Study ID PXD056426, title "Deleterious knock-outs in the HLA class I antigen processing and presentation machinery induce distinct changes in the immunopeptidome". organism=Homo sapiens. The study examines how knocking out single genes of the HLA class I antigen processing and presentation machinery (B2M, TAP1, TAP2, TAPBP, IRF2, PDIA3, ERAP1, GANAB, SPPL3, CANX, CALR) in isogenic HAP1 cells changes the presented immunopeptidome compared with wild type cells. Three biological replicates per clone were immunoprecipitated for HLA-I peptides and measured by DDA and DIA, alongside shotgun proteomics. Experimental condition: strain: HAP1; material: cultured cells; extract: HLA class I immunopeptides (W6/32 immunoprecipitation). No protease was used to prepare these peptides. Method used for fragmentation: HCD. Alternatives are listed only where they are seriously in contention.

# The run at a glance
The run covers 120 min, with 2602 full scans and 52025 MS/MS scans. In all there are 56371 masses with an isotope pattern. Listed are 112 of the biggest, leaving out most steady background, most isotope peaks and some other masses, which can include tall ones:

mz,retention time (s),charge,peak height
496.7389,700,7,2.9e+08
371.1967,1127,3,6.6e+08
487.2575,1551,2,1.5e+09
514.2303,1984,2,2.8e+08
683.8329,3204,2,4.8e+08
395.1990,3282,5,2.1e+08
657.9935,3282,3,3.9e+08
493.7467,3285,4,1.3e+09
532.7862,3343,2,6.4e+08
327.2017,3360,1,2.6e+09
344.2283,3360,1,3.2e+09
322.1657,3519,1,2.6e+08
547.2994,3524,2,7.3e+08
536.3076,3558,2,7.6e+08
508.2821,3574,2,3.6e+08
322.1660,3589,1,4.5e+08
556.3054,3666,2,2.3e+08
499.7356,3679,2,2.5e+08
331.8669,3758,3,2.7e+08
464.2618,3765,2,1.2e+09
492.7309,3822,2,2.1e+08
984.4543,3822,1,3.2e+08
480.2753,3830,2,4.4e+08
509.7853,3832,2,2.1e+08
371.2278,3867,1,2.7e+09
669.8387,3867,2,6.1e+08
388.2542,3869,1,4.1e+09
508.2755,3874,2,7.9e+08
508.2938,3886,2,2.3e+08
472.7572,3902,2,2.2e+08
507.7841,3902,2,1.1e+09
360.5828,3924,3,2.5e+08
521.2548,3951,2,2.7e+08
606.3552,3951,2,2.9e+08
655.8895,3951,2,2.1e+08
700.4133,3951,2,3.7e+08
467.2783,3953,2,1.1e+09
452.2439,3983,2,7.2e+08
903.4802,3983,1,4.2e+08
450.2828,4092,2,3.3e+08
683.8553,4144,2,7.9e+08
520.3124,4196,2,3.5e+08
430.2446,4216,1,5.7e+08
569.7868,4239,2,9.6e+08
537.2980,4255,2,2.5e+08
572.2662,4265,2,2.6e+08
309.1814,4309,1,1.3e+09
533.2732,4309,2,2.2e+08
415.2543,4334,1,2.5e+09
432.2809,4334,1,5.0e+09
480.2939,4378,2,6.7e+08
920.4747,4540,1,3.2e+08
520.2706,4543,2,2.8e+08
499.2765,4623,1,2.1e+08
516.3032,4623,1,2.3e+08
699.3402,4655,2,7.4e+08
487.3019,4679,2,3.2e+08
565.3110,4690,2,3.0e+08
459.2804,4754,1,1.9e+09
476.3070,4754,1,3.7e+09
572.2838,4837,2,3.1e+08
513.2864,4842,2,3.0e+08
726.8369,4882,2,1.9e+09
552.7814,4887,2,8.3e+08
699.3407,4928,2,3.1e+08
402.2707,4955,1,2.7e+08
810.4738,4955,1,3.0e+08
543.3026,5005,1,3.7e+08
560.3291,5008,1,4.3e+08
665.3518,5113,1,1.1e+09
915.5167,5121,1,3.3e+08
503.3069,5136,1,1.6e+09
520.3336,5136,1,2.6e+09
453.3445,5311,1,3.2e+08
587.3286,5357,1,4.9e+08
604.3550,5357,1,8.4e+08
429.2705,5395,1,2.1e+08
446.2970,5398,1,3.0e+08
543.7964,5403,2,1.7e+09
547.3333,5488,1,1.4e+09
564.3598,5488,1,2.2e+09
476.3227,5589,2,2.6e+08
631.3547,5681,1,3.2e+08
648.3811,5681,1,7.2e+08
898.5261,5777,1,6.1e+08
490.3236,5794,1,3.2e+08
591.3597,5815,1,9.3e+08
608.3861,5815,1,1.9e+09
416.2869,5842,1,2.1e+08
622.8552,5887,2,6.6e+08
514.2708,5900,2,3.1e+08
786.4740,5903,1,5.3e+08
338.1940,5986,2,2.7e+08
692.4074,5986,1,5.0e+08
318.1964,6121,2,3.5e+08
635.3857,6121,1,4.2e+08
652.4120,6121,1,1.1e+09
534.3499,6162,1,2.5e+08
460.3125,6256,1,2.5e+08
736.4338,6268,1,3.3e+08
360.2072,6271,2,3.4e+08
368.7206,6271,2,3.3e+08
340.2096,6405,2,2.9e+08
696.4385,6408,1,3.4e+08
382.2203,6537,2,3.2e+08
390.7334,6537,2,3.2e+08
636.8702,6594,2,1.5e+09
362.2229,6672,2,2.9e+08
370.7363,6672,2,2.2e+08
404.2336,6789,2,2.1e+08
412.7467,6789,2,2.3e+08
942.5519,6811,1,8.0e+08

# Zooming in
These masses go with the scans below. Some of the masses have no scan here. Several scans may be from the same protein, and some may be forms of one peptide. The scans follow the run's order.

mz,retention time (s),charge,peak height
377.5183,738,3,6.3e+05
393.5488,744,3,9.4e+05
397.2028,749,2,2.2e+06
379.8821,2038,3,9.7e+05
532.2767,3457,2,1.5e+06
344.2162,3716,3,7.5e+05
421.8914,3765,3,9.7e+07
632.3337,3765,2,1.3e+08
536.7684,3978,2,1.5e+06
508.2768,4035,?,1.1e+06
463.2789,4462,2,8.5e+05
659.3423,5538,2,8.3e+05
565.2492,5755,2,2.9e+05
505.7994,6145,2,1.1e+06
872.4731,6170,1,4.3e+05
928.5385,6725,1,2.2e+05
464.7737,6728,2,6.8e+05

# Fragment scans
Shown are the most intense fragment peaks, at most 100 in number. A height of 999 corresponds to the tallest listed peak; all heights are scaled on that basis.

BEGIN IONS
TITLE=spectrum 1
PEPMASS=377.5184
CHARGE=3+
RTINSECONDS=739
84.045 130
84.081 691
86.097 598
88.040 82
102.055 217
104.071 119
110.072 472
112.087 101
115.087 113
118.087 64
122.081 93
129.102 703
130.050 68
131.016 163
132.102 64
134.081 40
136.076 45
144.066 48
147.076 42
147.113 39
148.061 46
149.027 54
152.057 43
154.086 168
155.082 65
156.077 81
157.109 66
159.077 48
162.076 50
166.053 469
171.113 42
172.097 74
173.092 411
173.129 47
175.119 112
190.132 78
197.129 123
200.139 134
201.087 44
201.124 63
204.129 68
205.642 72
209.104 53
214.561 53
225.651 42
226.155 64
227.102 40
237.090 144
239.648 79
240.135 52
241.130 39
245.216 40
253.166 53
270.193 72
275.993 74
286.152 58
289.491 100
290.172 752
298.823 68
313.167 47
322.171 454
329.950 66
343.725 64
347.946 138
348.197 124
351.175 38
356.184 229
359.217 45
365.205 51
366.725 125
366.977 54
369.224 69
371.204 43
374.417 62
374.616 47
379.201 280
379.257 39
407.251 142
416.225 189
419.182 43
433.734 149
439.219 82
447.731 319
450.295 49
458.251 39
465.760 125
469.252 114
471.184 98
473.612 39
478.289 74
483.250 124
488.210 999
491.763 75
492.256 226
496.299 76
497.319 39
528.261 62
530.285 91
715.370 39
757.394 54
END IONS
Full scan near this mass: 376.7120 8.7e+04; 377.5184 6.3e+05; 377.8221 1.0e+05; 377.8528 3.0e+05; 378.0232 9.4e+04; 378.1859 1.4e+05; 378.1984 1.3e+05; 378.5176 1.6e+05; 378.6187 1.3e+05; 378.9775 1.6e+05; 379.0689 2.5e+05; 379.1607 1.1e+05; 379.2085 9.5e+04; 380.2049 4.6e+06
Best candidate: RESDLRHAM[Oxidation] [very high]
Protein: Ribonuclease 3 (DROSHA, Q9NRR4)
Fragment assignments:
84.045,immonium E-H2O
86.097,immonium L/I
88.040,immonium D
102.055,immonium E
110.072,immonium H
112.087,immonium R-NH3
166.053,y1
173.092,y2-CH4SO
237.090,y2
286.152,b2
290.172,y5-CH4SO++
322.171,y5++
356.184,prec-CH4SO+++
365.205,int RHA
379.201,b6++
407.251,int LRH
439.219,b7-NH3++
447.731,b7++
471.184,b4-NH3
478.289,int LRHA
483.250,b8++
488.210,b4
757.394,b6

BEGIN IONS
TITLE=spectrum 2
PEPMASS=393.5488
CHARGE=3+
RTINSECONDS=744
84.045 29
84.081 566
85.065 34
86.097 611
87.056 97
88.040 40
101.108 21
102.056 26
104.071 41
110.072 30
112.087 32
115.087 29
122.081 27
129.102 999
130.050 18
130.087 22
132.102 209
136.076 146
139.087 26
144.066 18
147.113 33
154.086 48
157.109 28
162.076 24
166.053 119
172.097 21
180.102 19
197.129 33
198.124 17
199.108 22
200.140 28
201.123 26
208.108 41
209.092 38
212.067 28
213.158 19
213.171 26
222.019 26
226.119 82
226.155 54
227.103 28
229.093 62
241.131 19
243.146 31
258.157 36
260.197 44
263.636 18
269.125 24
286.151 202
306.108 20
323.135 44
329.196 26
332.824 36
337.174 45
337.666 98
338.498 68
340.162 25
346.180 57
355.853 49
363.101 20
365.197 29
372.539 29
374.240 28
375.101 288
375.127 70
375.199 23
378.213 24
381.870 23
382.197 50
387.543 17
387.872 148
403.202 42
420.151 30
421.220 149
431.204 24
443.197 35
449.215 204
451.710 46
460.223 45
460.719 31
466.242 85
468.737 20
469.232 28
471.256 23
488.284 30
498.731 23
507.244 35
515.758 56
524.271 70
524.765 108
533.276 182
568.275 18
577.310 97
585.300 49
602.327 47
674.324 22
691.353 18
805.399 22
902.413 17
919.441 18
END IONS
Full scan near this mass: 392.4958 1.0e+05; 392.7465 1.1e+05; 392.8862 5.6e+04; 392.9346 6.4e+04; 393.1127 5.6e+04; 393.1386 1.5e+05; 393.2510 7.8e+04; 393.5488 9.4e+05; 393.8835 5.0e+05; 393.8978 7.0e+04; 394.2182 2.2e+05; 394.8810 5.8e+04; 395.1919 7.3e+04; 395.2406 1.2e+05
Best candidate: REYKNNNKL [very high]
Protein: Chromodomain-helicase-DNA-binding protein 7 (CHD7, Q9P2D1)
Fragment assignments:
84.045,immonium E-H2O
84.081,immonium K-NH3
86.097,immonium L/I
87.056,immonium N
101.108,immonium K
102.056,immonium E
112.087,immonium R-NH3
132.102,y1
136.076,immonium Y
258.157,a2
260.197,y2
269.125,b2-NH3
286.151,b2
337.174,b5-H2O++
337.666,b5-NH3++
346.180,b5++
374.240,y3
387.543,prec-H2O+++
387.872,prec-NH3+++
403.202,b6++
421.220,a3
431.204,b3-H2O
449.215,b3
451.710,b7-NH3++
460.223,b7++
471.256,y4-NH3
488.284,y4
515.758,b8-NH3++
524.271,b8++
577.310,b4
585.300,y5-NH3
602.327,y5
674.324,b5-NH3
691.353,b5
805.399,b6
902.413,b7-NH3
919.441,b7

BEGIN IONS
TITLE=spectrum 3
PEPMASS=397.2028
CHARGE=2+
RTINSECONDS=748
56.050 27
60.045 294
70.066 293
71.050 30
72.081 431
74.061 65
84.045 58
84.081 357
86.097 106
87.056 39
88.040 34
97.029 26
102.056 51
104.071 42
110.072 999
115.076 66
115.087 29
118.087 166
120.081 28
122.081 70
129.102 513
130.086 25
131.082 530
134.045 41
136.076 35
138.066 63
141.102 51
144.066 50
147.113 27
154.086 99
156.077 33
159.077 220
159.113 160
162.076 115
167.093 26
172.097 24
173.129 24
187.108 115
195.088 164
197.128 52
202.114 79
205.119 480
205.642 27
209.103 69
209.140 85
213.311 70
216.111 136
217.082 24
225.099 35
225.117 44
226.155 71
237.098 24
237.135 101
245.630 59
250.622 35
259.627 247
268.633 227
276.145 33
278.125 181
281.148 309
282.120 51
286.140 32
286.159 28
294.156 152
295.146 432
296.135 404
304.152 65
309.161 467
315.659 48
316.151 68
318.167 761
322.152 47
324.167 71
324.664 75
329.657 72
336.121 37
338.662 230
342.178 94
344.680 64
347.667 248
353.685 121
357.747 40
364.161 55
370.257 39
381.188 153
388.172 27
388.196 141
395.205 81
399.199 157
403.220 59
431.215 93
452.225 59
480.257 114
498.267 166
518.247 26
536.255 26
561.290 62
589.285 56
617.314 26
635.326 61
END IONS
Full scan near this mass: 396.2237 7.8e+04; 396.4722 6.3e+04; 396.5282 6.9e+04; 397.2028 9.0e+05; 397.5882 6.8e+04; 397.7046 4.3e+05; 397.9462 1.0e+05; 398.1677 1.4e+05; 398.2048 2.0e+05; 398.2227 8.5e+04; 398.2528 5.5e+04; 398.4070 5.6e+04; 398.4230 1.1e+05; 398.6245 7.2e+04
Best candidate: SAHVGHSV [very high]
Protein: Rab3 GTPase-activating protein non-catalytic subunit (RAB3GAP2, Q9H2M9)
Fragment assignments:
60.045,a1
72.081,immonium V
110.072,immonium H
118.087,y1
131.082,a2
159.077,b2
167.093,int GH-CO
187.108,y2-H2O
195.088,int GH
205.119,y2
209.103,int AH
209.140,int HV-CO
225.099,int HS
237.135,int HV
278.125,b3-H2O
282.120,int GHS
286.140,b6-H2O++
294.156,int HVG
295.146,b6++
296.135,b3
309.161,y6-H2O++
318.167,y6++
324.167,y3-H2O
329.657,b7-H2O++
338.662,b7++
342.178,y3
344.680,y7-H2O++
353.685,y7++
381.188,y4-H2O
388.196,prec-H2O++
395.205,b4
399.199,y4
431.215,int HVGH
452.225,b5
480.257,y5-H2O
498.267,y5
561.290,a6
589.285,b6
617.314,y6-H2O
635.326,y6

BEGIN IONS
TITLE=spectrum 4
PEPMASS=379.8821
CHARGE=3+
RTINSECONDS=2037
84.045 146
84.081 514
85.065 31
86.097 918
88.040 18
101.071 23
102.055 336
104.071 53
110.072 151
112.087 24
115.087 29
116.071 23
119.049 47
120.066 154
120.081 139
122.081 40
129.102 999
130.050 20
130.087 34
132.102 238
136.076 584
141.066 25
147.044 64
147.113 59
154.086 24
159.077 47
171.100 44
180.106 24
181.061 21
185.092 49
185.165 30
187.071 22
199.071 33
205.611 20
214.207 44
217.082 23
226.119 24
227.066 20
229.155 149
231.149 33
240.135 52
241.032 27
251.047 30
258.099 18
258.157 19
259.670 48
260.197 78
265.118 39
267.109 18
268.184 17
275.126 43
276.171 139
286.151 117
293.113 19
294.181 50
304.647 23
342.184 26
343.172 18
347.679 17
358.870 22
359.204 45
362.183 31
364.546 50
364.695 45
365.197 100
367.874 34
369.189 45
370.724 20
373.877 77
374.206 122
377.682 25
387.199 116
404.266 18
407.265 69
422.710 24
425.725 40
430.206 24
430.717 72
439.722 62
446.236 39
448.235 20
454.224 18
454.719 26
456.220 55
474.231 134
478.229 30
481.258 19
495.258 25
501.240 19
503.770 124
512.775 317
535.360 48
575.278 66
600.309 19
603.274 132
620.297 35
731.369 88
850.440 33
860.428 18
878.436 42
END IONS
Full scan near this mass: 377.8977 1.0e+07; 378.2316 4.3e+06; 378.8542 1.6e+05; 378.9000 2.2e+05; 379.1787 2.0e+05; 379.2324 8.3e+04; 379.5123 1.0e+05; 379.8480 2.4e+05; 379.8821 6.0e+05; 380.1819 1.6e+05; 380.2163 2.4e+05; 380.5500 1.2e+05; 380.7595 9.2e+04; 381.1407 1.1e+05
Best candidate: RETSEKFKL [very high]
Protein: Nuclear receptor coactivator 4 (NCOA4, Q13772)
Fragment assignments:
84.045,immonium E-H2O
84.081,immonium K-NH3
86.097,immonium L/I
102.055,immonium E
112.087,immonium R-NH3
120.081,immonium F
132.102,y1
258.157,a2
259.670,y4-NH3++
260.197,y2
268.184,y4++
286.151,b2
359.204,a3
369.189,b3-H2O
373.877,prec-H2O+++
374.206,prec-NH3+++
387.199,b3
404.266,int KFK
407.265,y3
430.717,b7-H2O++
439.722,b7++
446.236,a4
456.220,b4-H2O
474.231,b4
495.258,b8-NH3++
503.770,b8++
535.360,y4
575.278,a5
603.274,b5
731.369,b6
850.440,a7
860.428,b7-H2O
878.436,b7

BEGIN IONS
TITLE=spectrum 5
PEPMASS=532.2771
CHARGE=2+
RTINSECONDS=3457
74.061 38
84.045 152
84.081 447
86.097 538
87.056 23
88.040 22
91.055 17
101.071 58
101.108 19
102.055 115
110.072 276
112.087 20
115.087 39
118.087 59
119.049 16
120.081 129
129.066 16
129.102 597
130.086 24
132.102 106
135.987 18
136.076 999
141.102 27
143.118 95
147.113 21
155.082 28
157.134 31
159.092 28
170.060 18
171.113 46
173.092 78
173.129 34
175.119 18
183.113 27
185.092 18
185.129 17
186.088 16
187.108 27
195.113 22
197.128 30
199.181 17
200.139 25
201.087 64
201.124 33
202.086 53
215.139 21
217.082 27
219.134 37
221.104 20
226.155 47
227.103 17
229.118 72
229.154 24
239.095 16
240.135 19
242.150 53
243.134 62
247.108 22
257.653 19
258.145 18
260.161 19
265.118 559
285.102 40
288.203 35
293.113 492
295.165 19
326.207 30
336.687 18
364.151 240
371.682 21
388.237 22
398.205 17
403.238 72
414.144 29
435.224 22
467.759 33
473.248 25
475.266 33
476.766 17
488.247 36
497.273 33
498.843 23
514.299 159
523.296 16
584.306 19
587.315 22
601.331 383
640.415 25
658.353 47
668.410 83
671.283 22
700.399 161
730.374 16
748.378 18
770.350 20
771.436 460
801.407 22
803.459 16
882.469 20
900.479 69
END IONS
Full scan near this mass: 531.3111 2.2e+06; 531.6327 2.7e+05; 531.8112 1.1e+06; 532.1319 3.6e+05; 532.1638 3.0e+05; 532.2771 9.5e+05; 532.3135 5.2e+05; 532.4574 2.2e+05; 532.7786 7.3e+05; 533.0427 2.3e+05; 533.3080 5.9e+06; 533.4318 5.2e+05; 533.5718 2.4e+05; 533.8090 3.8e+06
Best candidate: YEAVSPERL [very high]
Protein: Mastermind-like protein 1 (MAML1, Q92585)
Fragment assignments:
84.045,immonium E-H2O
86.097,immonium L/I
102.055,immonium E
112.087,immonium R-NH3
132.102,y1
136.076,immonium Y
143.118,int AV-CO
171.113,int AV
173.092,int EA-CO
185.092,int SP
187.108,int VS
201.087,int EA
227.103,int PE
240.135,int AVS-H2O
257.653,y4++
258.145,int AVS
265.118,a2
288.203,y2
293.113,b2
364.151,b3
497.273,y4-NH3
514.299,y4
584.306,y5-NH3
601.331,y5
700.399,y6
771.436,y7
882.469,y8-H2O
900.479,y8

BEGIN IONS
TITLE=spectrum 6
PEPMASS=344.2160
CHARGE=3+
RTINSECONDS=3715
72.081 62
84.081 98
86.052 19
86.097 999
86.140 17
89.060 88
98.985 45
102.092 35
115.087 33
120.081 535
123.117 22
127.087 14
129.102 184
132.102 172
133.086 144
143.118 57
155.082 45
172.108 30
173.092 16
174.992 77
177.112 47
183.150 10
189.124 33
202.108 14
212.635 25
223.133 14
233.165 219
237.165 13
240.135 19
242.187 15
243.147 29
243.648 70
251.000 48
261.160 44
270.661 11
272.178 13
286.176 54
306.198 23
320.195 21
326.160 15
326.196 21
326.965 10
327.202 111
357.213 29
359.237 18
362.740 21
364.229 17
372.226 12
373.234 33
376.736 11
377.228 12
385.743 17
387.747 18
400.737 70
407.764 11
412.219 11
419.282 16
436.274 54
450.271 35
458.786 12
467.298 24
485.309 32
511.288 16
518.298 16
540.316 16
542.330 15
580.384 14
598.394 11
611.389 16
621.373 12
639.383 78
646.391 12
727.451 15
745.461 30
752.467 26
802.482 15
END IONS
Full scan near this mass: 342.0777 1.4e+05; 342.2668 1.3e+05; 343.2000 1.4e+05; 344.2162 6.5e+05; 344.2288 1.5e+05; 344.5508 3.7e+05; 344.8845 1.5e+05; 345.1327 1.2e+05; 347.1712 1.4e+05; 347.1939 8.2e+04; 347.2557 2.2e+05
Best candidate: FLKEKVPGI [very high]
Protein: Threonylcarbamoyladenosine tRNA methylthiotransferase (CDKAL1, Q5VV42)
Fragment assignments:
72.081,immonium V
84.081,immonium K-NH3
86.097,immonium L/I
120.081,immonium F
127.087,int PG-CO
132.102,y1
155.082,int PG
189.124,y2
233.165,a2
242.187,int LK
243.147,b2-H2O
261.160,b2
286.176,y3
357.213,int EKV
364.229,b6-H2O++
372.226,b3-NH3
373.234,b6++
376.736,y7-H2O++
377.228,y7-NH3++
385.743,y7++
450.271,b8++
485.309,int KEKV
518.298,b4
646.391,b5
727.451,b6-H2O
745.461,b6
752.467,y7-H2O

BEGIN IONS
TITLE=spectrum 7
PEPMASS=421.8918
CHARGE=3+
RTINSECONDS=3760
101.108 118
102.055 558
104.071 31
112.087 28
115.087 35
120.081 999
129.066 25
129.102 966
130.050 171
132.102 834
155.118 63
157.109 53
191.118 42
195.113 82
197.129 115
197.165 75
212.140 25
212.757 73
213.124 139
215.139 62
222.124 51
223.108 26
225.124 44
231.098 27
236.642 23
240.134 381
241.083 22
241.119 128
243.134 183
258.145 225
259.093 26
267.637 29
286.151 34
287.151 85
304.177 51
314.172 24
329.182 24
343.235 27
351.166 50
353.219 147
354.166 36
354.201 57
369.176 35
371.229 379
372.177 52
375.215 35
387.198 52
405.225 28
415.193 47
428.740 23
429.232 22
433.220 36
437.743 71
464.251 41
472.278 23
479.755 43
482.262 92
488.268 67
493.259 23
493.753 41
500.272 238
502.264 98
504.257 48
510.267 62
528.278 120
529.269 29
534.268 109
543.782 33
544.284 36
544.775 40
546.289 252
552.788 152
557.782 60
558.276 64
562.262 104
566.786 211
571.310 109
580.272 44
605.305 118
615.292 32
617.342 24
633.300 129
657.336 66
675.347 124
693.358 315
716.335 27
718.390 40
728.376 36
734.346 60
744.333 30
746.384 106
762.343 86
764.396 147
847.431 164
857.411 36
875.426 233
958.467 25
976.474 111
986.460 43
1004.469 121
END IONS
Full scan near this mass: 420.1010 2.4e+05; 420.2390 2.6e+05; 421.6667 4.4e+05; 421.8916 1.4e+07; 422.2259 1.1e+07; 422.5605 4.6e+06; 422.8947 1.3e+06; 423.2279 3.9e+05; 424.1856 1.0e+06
Best candidate: KELEAFREEL [very high]
Protein: Alpha-2-macroglobulin receptor-associated protein (LRPAP1, P30533)
Fragment assignments:
101.108,a1
102.055,immonium E
112.087,immonium R-NH3
120.081,immonium F
132.102,y1
231.098,int EE-CO
240.134,b2-H2O
241.083,int EE-H2O
241.119,b2-NH3
243.134,y2-H2O
258.145,b2
259.093,int EE
286.151,int RE
304.177,int FR
314.172,int LEA
343.235,a3
353.219,b3-H2O
354.201,b3-NH3
371.229,b3
372.177,y3-H2O
375.215,int AFR
415.193,int REE
428.740,b7-H2O++
429.232,b7-NH3++
433.220,int FRE
437.743,b7++
472.278,a4
482.262,b4-H2O
493.259,b8-H2O++
493.753,b8-NH3++
500.272,b4
502.264,b8++
504.257,int EAFR
528.278,y4-H2O
546.289,y4
557.782,b9-H2O++
558.276,b9-NH3++
562.262,int FREE
566.786,b9++
571.310,b5
675.347,y5-H2O
693.358,y5
746.384,y6-H2O
764.396,y6
875.426,y7-H2O

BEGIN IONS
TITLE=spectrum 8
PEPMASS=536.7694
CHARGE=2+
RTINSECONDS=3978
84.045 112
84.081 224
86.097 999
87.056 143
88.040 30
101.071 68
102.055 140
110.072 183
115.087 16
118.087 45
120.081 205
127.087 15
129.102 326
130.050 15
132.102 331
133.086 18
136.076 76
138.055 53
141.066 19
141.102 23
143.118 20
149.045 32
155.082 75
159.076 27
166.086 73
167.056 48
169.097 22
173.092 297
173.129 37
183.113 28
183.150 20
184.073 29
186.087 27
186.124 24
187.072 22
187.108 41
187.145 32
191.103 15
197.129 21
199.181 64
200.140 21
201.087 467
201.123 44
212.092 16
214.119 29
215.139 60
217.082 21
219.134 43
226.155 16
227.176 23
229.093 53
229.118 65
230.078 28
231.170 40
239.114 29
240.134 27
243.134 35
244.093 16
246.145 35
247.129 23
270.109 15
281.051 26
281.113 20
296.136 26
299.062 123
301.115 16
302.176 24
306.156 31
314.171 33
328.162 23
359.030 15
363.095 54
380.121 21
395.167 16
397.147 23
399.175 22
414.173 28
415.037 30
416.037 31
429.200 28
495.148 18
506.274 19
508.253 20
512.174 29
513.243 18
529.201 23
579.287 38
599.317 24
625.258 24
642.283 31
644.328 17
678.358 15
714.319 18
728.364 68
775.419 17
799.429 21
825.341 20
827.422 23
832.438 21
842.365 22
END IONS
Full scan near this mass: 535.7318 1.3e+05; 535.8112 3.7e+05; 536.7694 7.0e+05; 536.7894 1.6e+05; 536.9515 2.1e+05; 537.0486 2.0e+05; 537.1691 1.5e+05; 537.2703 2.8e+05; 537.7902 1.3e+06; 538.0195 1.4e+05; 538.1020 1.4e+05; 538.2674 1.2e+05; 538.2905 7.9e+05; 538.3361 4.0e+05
Best candidate: AEIDGQNNVL [high]
Protein: Very large A-kinase anchor protein (CRYBG3, Q68DQ2)
Fragment assignments:
84.045,immonium E-H2O
86.097,immonium L/I
87.056,immonium N
88.040,immonium D
101.071,immonium Q
102.055,immonium E
132.102,y1
173.092,a2
201.087,b2
231.170,y2
301.115,int DGQ
314.171,b3
328.162,int NNV
414.173,int GQNN
429.200,b4
825.341,b8-NH3
842.365,b8

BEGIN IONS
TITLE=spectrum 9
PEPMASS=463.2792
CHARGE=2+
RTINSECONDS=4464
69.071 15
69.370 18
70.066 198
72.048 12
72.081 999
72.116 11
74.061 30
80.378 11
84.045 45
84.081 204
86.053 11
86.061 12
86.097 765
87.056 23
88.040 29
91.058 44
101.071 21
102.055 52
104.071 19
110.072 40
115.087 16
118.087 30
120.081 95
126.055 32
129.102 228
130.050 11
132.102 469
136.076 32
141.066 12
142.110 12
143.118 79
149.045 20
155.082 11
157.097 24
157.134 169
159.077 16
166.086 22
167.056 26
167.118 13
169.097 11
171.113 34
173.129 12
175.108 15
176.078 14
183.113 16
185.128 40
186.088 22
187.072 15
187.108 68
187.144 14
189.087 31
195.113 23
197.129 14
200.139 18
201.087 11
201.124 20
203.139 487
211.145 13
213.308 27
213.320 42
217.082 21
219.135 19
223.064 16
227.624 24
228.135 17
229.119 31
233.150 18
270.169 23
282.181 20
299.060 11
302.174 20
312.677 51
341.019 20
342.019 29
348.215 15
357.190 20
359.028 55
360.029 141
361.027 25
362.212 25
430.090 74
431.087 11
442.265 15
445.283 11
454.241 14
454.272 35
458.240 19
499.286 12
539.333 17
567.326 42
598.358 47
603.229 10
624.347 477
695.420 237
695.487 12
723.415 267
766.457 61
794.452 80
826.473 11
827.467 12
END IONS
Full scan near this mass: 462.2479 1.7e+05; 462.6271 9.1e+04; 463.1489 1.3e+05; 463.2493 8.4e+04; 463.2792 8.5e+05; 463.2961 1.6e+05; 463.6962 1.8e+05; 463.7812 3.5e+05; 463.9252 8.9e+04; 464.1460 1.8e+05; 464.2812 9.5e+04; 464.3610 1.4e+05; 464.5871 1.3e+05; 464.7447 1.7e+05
Best candidate: REAPLGVAI [very high]
Protein: Mastermind-like protein 1 (MAML1, Q92585)
Fragment assignments:
70.066,immonium P
72.081,immonium V
84.045,immonium E-H2O
86.097,immonium L/I
102.055,immonium E
129.102,int GV-CO
132.102,y1
143.118,int LG-CO
157.097,int GV
169.097,int AP
171.113,int LG
185.128,y2-H2O
201.087,int EA
203.139,y2
211.145,int PL
227.624,b4++
228.135,int GVA
282.181,int APL
312.677,b6++
357.190,b3
362.212,b7++
454.241,b4
454.272,prec-H2O++
539.333,a5
567.326,b5
624.347,b6
695.420,a7
723.415,b7
766.457,a8
794.452,b8

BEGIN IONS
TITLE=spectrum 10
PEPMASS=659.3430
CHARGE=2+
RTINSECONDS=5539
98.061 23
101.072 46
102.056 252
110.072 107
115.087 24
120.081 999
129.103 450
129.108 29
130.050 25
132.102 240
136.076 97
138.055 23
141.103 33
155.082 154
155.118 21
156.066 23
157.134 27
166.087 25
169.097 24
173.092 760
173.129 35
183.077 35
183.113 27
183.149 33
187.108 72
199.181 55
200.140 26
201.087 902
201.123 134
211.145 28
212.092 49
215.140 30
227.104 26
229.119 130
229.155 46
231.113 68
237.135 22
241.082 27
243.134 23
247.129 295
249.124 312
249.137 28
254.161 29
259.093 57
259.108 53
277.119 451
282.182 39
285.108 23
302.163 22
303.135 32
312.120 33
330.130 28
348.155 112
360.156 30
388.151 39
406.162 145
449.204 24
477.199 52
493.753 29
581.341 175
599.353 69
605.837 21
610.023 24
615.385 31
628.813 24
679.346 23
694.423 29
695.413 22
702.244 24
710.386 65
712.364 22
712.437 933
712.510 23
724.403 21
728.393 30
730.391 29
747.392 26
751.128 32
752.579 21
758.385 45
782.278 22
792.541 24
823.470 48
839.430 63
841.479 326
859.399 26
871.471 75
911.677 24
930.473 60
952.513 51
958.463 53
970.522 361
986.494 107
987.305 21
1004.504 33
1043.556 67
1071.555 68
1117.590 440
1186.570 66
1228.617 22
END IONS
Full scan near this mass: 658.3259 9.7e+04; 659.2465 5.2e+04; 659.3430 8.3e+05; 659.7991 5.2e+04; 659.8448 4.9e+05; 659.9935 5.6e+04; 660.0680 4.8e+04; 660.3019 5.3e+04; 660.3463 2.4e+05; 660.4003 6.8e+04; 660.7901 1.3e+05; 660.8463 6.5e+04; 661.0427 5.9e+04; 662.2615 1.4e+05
Best candidate: AEFEEPRVIDL [very high]
Protein: Alpha-2-macroglobulin receptor-associated protein (LRPAP1, P30533)
Fragment assignments:
102.056,immonium E
120.081,immonium F
132.102,y1
173.092,a2
183.077,b2-H2O
201.087,b2
227.104,int EP
229.119,y2-H2O
241.082,int EE-H2O
247.129,y2
249.124,int EF-CO
254.161,int PR
259.093,int EE
259.108,int EF-H2O
277.119,int EF
348.155,b3
388.151,int EFE-H2O
406.162,int EFE
449.204,a4
477.199,b4
581.341,int PRVID
615.385,y5
694.423,y6-H2O
695.413,y6-NH3
712.437,y6
823.470,y7-H2O
841.479,y7
859.399,b7
930.473,a8
952.513,y8-H2O
958.463,b8
970.522,y8
1043.556,a9
1071.555,b9
1117.590,y9
1186.570,b10
1228.617,y10-H2O

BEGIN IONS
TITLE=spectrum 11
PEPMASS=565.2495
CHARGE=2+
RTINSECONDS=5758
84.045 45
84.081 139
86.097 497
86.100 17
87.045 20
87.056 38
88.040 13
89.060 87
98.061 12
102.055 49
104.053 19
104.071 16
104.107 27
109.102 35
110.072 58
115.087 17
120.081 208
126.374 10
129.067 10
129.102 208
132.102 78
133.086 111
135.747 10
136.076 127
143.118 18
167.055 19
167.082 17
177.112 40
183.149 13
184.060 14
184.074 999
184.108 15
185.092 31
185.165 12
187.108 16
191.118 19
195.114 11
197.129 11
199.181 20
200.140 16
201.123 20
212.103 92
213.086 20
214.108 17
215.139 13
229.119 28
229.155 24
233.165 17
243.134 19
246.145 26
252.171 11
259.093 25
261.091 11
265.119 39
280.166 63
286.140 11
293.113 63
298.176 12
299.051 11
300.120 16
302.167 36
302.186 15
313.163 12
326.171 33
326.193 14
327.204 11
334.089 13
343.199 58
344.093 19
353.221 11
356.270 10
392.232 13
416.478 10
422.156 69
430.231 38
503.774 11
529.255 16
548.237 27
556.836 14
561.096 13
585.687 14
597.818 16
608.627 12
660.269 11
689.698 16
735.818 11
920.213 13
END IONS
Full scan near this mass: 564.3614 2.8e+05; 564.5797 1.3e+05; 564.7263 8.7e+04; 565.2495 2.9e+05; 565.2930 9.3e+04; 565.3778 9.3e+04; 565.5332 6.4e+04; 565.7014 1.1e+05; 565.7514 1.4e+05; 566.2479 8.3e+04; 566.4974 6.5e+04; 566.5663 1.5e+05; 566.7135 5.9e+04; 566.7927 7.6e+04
Best candidate: YEEMFSPNI [very high]
Protein: G2/mitotic-specific cyclin-B2 (CCNB2, O95067)
Fragment assignments:
84.045,immonium E-H2O
86.097,immonium L/I
87.056,immonium N
102.055,immonium E
104.053,immonium M
120.081,immonium F
132.102,y1
136.076,immonium Y
229.119,y2-NH3
246.145,y2
265.119,a2
293.113,b2
326.171,y3-NH3
343.199,y3
422.156,b3
430.231,y4

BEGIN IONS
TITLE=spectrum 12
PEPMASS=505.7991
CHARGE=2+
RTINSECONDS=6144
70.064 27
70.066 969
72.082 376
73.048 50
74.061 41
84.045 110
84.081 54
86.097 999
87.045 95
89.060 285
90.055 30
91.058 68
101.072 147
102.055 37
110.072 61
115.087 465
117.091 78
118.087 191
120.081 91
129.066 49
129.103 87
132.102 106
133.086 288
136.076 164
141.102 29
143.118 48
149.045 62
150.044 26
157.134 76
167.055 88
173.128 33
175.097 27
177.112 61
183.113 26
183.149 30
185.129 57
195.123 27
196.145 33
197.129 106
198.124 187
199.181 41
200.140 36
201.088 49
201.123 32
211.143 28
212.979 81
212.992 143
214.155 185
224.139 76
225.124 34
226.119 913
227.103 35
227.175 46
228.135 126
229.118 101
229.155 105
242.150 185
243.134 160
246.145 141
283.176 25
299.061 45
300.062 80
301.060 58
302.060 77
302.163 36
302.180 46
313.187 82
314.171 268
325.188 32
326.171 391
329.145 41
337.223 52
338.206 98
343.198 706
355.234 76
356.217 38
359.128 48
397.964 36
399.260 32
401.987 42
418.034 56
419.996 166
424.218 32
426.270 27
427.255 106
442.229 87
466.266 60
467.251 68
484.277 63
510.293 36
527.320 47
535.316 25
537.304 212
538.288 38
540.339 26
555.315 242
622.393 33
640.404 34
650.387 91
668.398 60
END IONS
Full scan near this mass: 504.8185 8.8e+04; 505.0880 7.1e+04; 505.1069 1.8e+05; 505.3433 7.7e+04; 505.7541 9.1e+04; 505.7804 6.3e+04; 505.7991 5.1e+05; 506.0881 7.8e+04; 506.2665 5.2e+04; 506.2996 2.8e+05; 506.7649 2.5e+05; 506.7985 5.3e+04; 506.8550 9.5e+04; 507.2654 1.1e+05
Best candidate: QILEAIPQV [very high]
Protein: GMP reductase 2 (GMPR2, Q9P2T1)
Fragment assignments:
70.066,immonium P
72.082,immonium V
84.045,immonium E-H2O
86.097,immonium L/I
101.072,a1
102.055,immonium E
118.087,y1
157.134,int AI-CO
183.149,int IP-CO
185.129,int AI
198.124,int PQ-CO
199.181,int IL-CO
201.088,int EA
211.143,int IP
214.155,a2
224.139,b2-H2O
225.124,b2-NH3
226.119,int PQ
227.175,int IL
228.135,y2-H2O
229.118,y2-NH3
242.150,b2
243.134,int LE
246.145,y2
314.171,int LEA
325.188,y3-H2O
326.171,y3-NH3
337.223,b3-H2O
338.206,b3-NH3
343.198,y3
355.234,b3
356.217,int ILE
427.255,int ILEA
466.266,b4-H2O
467.251,b4-NH3
484.277,b4
510.293,y5-NH3
527.320,y5
537.304,b5-H2O
538.288,b5-NH3
555.315,b5
640.404,a6
650.387,b6-H2O
668.398,b6

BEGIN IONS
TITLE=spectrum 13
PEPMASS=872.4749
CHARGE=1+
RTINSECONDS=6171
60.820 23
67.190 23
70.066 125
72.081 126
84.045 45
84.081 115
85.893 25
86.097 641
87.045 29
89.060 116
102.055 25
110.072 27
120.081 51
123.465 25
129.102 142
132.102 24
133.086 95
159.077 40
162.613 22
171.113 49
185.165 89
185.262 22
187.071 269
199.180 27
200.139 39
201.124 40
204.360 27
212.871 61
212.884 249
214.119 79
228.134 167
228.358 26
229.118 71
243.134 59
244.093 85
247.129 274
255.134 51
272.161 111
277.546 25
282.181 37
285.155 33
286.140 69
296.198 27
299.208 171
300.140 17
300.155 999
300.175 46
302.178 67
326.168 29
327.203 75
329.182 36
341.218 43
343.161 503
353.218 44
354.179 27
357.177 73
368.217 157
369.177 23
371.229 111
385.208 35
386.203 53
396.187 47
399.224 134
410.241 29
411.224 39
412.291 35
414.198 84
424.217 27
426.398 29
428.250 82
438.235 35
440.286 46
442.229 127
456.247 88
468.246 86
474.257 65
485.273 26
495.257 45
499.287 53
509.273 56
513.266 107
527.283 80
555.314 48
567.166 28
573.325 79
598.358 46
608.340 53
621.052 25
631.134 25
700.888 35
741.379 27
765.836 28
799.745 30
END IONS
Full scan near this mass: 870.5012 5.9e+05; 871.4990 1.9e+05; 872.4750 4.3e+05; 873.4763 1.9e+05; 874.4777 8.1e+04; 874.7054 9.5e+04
Best candidate: GELVGGLDI [very high]
Protein: Glutaredoxin-3 (GLRX3, O76003)
Fragment assignments:
72.081,immonium V
84.045,immonium E-H2O
86.097,immonium L/I
102.055,immonium E
132.102,y1
159.077,a2
187.071,b2
214.119,int VGG
228.134,int GGL
229.118,y2-H2O
247.129,y2
272.161,a3
286.140,int GLD
300.155,b3
327.203,int LVGG
343.161,int GGLD
371.229,a4
399.224,b4
428.250,a5
438.235,b5-H2O
456.247,b5
474.257,y5
485.273,a6
495.257,b6-H2O
513.266,b6
555.314,y6-H2O
573.325,y6
608.340,b7-H2O
741.379,b8

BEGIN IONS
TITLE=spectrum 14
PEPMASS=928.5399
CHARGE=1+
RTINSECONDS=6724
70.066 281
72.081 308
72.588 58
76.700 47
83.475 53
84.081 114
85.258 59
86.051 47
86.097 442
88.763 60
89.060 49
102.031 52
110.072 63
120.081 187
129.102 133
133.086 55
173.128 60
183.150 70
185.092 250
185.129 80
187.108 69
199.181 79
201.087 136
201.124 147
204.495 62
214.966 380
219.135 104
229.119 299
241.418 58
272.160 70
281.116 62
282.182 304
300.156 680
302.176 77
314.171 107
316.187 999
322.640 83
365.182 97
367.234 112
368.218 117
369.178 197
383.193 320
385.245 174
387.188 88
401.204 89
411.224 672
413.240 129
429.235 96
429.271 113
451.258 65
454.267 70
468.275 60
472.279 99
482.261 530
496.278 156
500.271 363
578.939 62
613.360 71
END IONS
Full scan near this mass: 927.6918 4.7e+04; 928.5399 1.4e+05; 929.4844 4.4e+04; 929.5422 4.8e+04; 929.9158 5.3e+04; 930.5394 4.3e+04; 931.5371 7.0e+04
Best candidate: VEAISLPSL [high]
Protein: Rab3 GTPase-activating protein non-catalytic subunit (RAB3GAP2, Q9H2M9)
Fragment assignments:
70.066,immonium P
72.081,immonium V
86.097,immonium L/I
185.092,int PS
185.129,int AI
201.087,int EA
201.124,a2
219.135,y2
229.119,b2
272.160,a3
300.156,b3
314.171,int EAI
316.187,y3
385.245,a4
401.204,int EAIS
413.240,b4
429.271,y4
472.279,a5
482.261,b5-H2O
500.271,b5
613.360,b6

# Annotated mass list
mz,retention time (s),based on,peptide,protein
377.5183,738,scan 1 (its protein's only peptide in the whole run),RESDLRHAM[Oxidation],DROSHA (rests on one peptide)
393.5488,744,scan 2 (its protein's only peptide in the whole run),REYKNNNKL,CHD7 (rests on one peptide)
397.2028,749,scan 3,SAHVGHSV,RAB3GAP2
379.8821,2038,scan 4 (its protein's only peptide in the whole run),RETSEKFKL,NCOA4 (rests on one peptide)
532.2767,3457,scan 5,YEAVSPERL,MAML1
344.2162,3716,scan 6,FLKEKVPGI,CDKAL1
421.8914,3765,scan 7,KELEAFREEL,LRPAP1
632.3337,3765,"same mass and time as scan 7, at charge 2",KELEAFREEL,LRPAP1
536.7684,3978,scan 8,AEIDGQNNVL,CRYBG3
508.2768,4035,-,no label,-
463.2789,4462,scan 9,REAPLGVAI,MAML1
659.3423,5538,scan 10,AEFEEPRVIDL,LRPAP1
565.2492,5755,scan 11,YEEMFSPNI,CCNB2
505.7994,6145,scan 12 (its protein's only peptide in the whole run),QILEAIPQV,GMPR2 (rests on one peptide)
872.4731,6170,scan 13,GELVGGLDI,GLRX3
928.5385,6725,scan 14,VEAISLPSL,RAB3GAP2
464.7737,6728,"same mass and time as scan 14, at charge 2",VEAISLPSL,RAB3GAP2

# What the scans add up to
- Scans 3 and 14: 2 peptides of Rab3 GTPase-activating protein non-catalytic subunit (RAB3GAP2, Q9H2M9). These scans cover residues 840-847 and 1385-1393 of its 1393 residues.
- Scans 5 and 9: 2 peptides of Mastermind-like protein 1 (MAML1, Q92585). These scans cover residues 41-49 and 142-150 of its 1016 residues.
- Scans 7 and 10: 2 peptides of Alpha-2-macroglobulin receptor-associated protein (LRPAP1, P30533). These scans cover residues 250-260 and 272-281 of its 357 residues.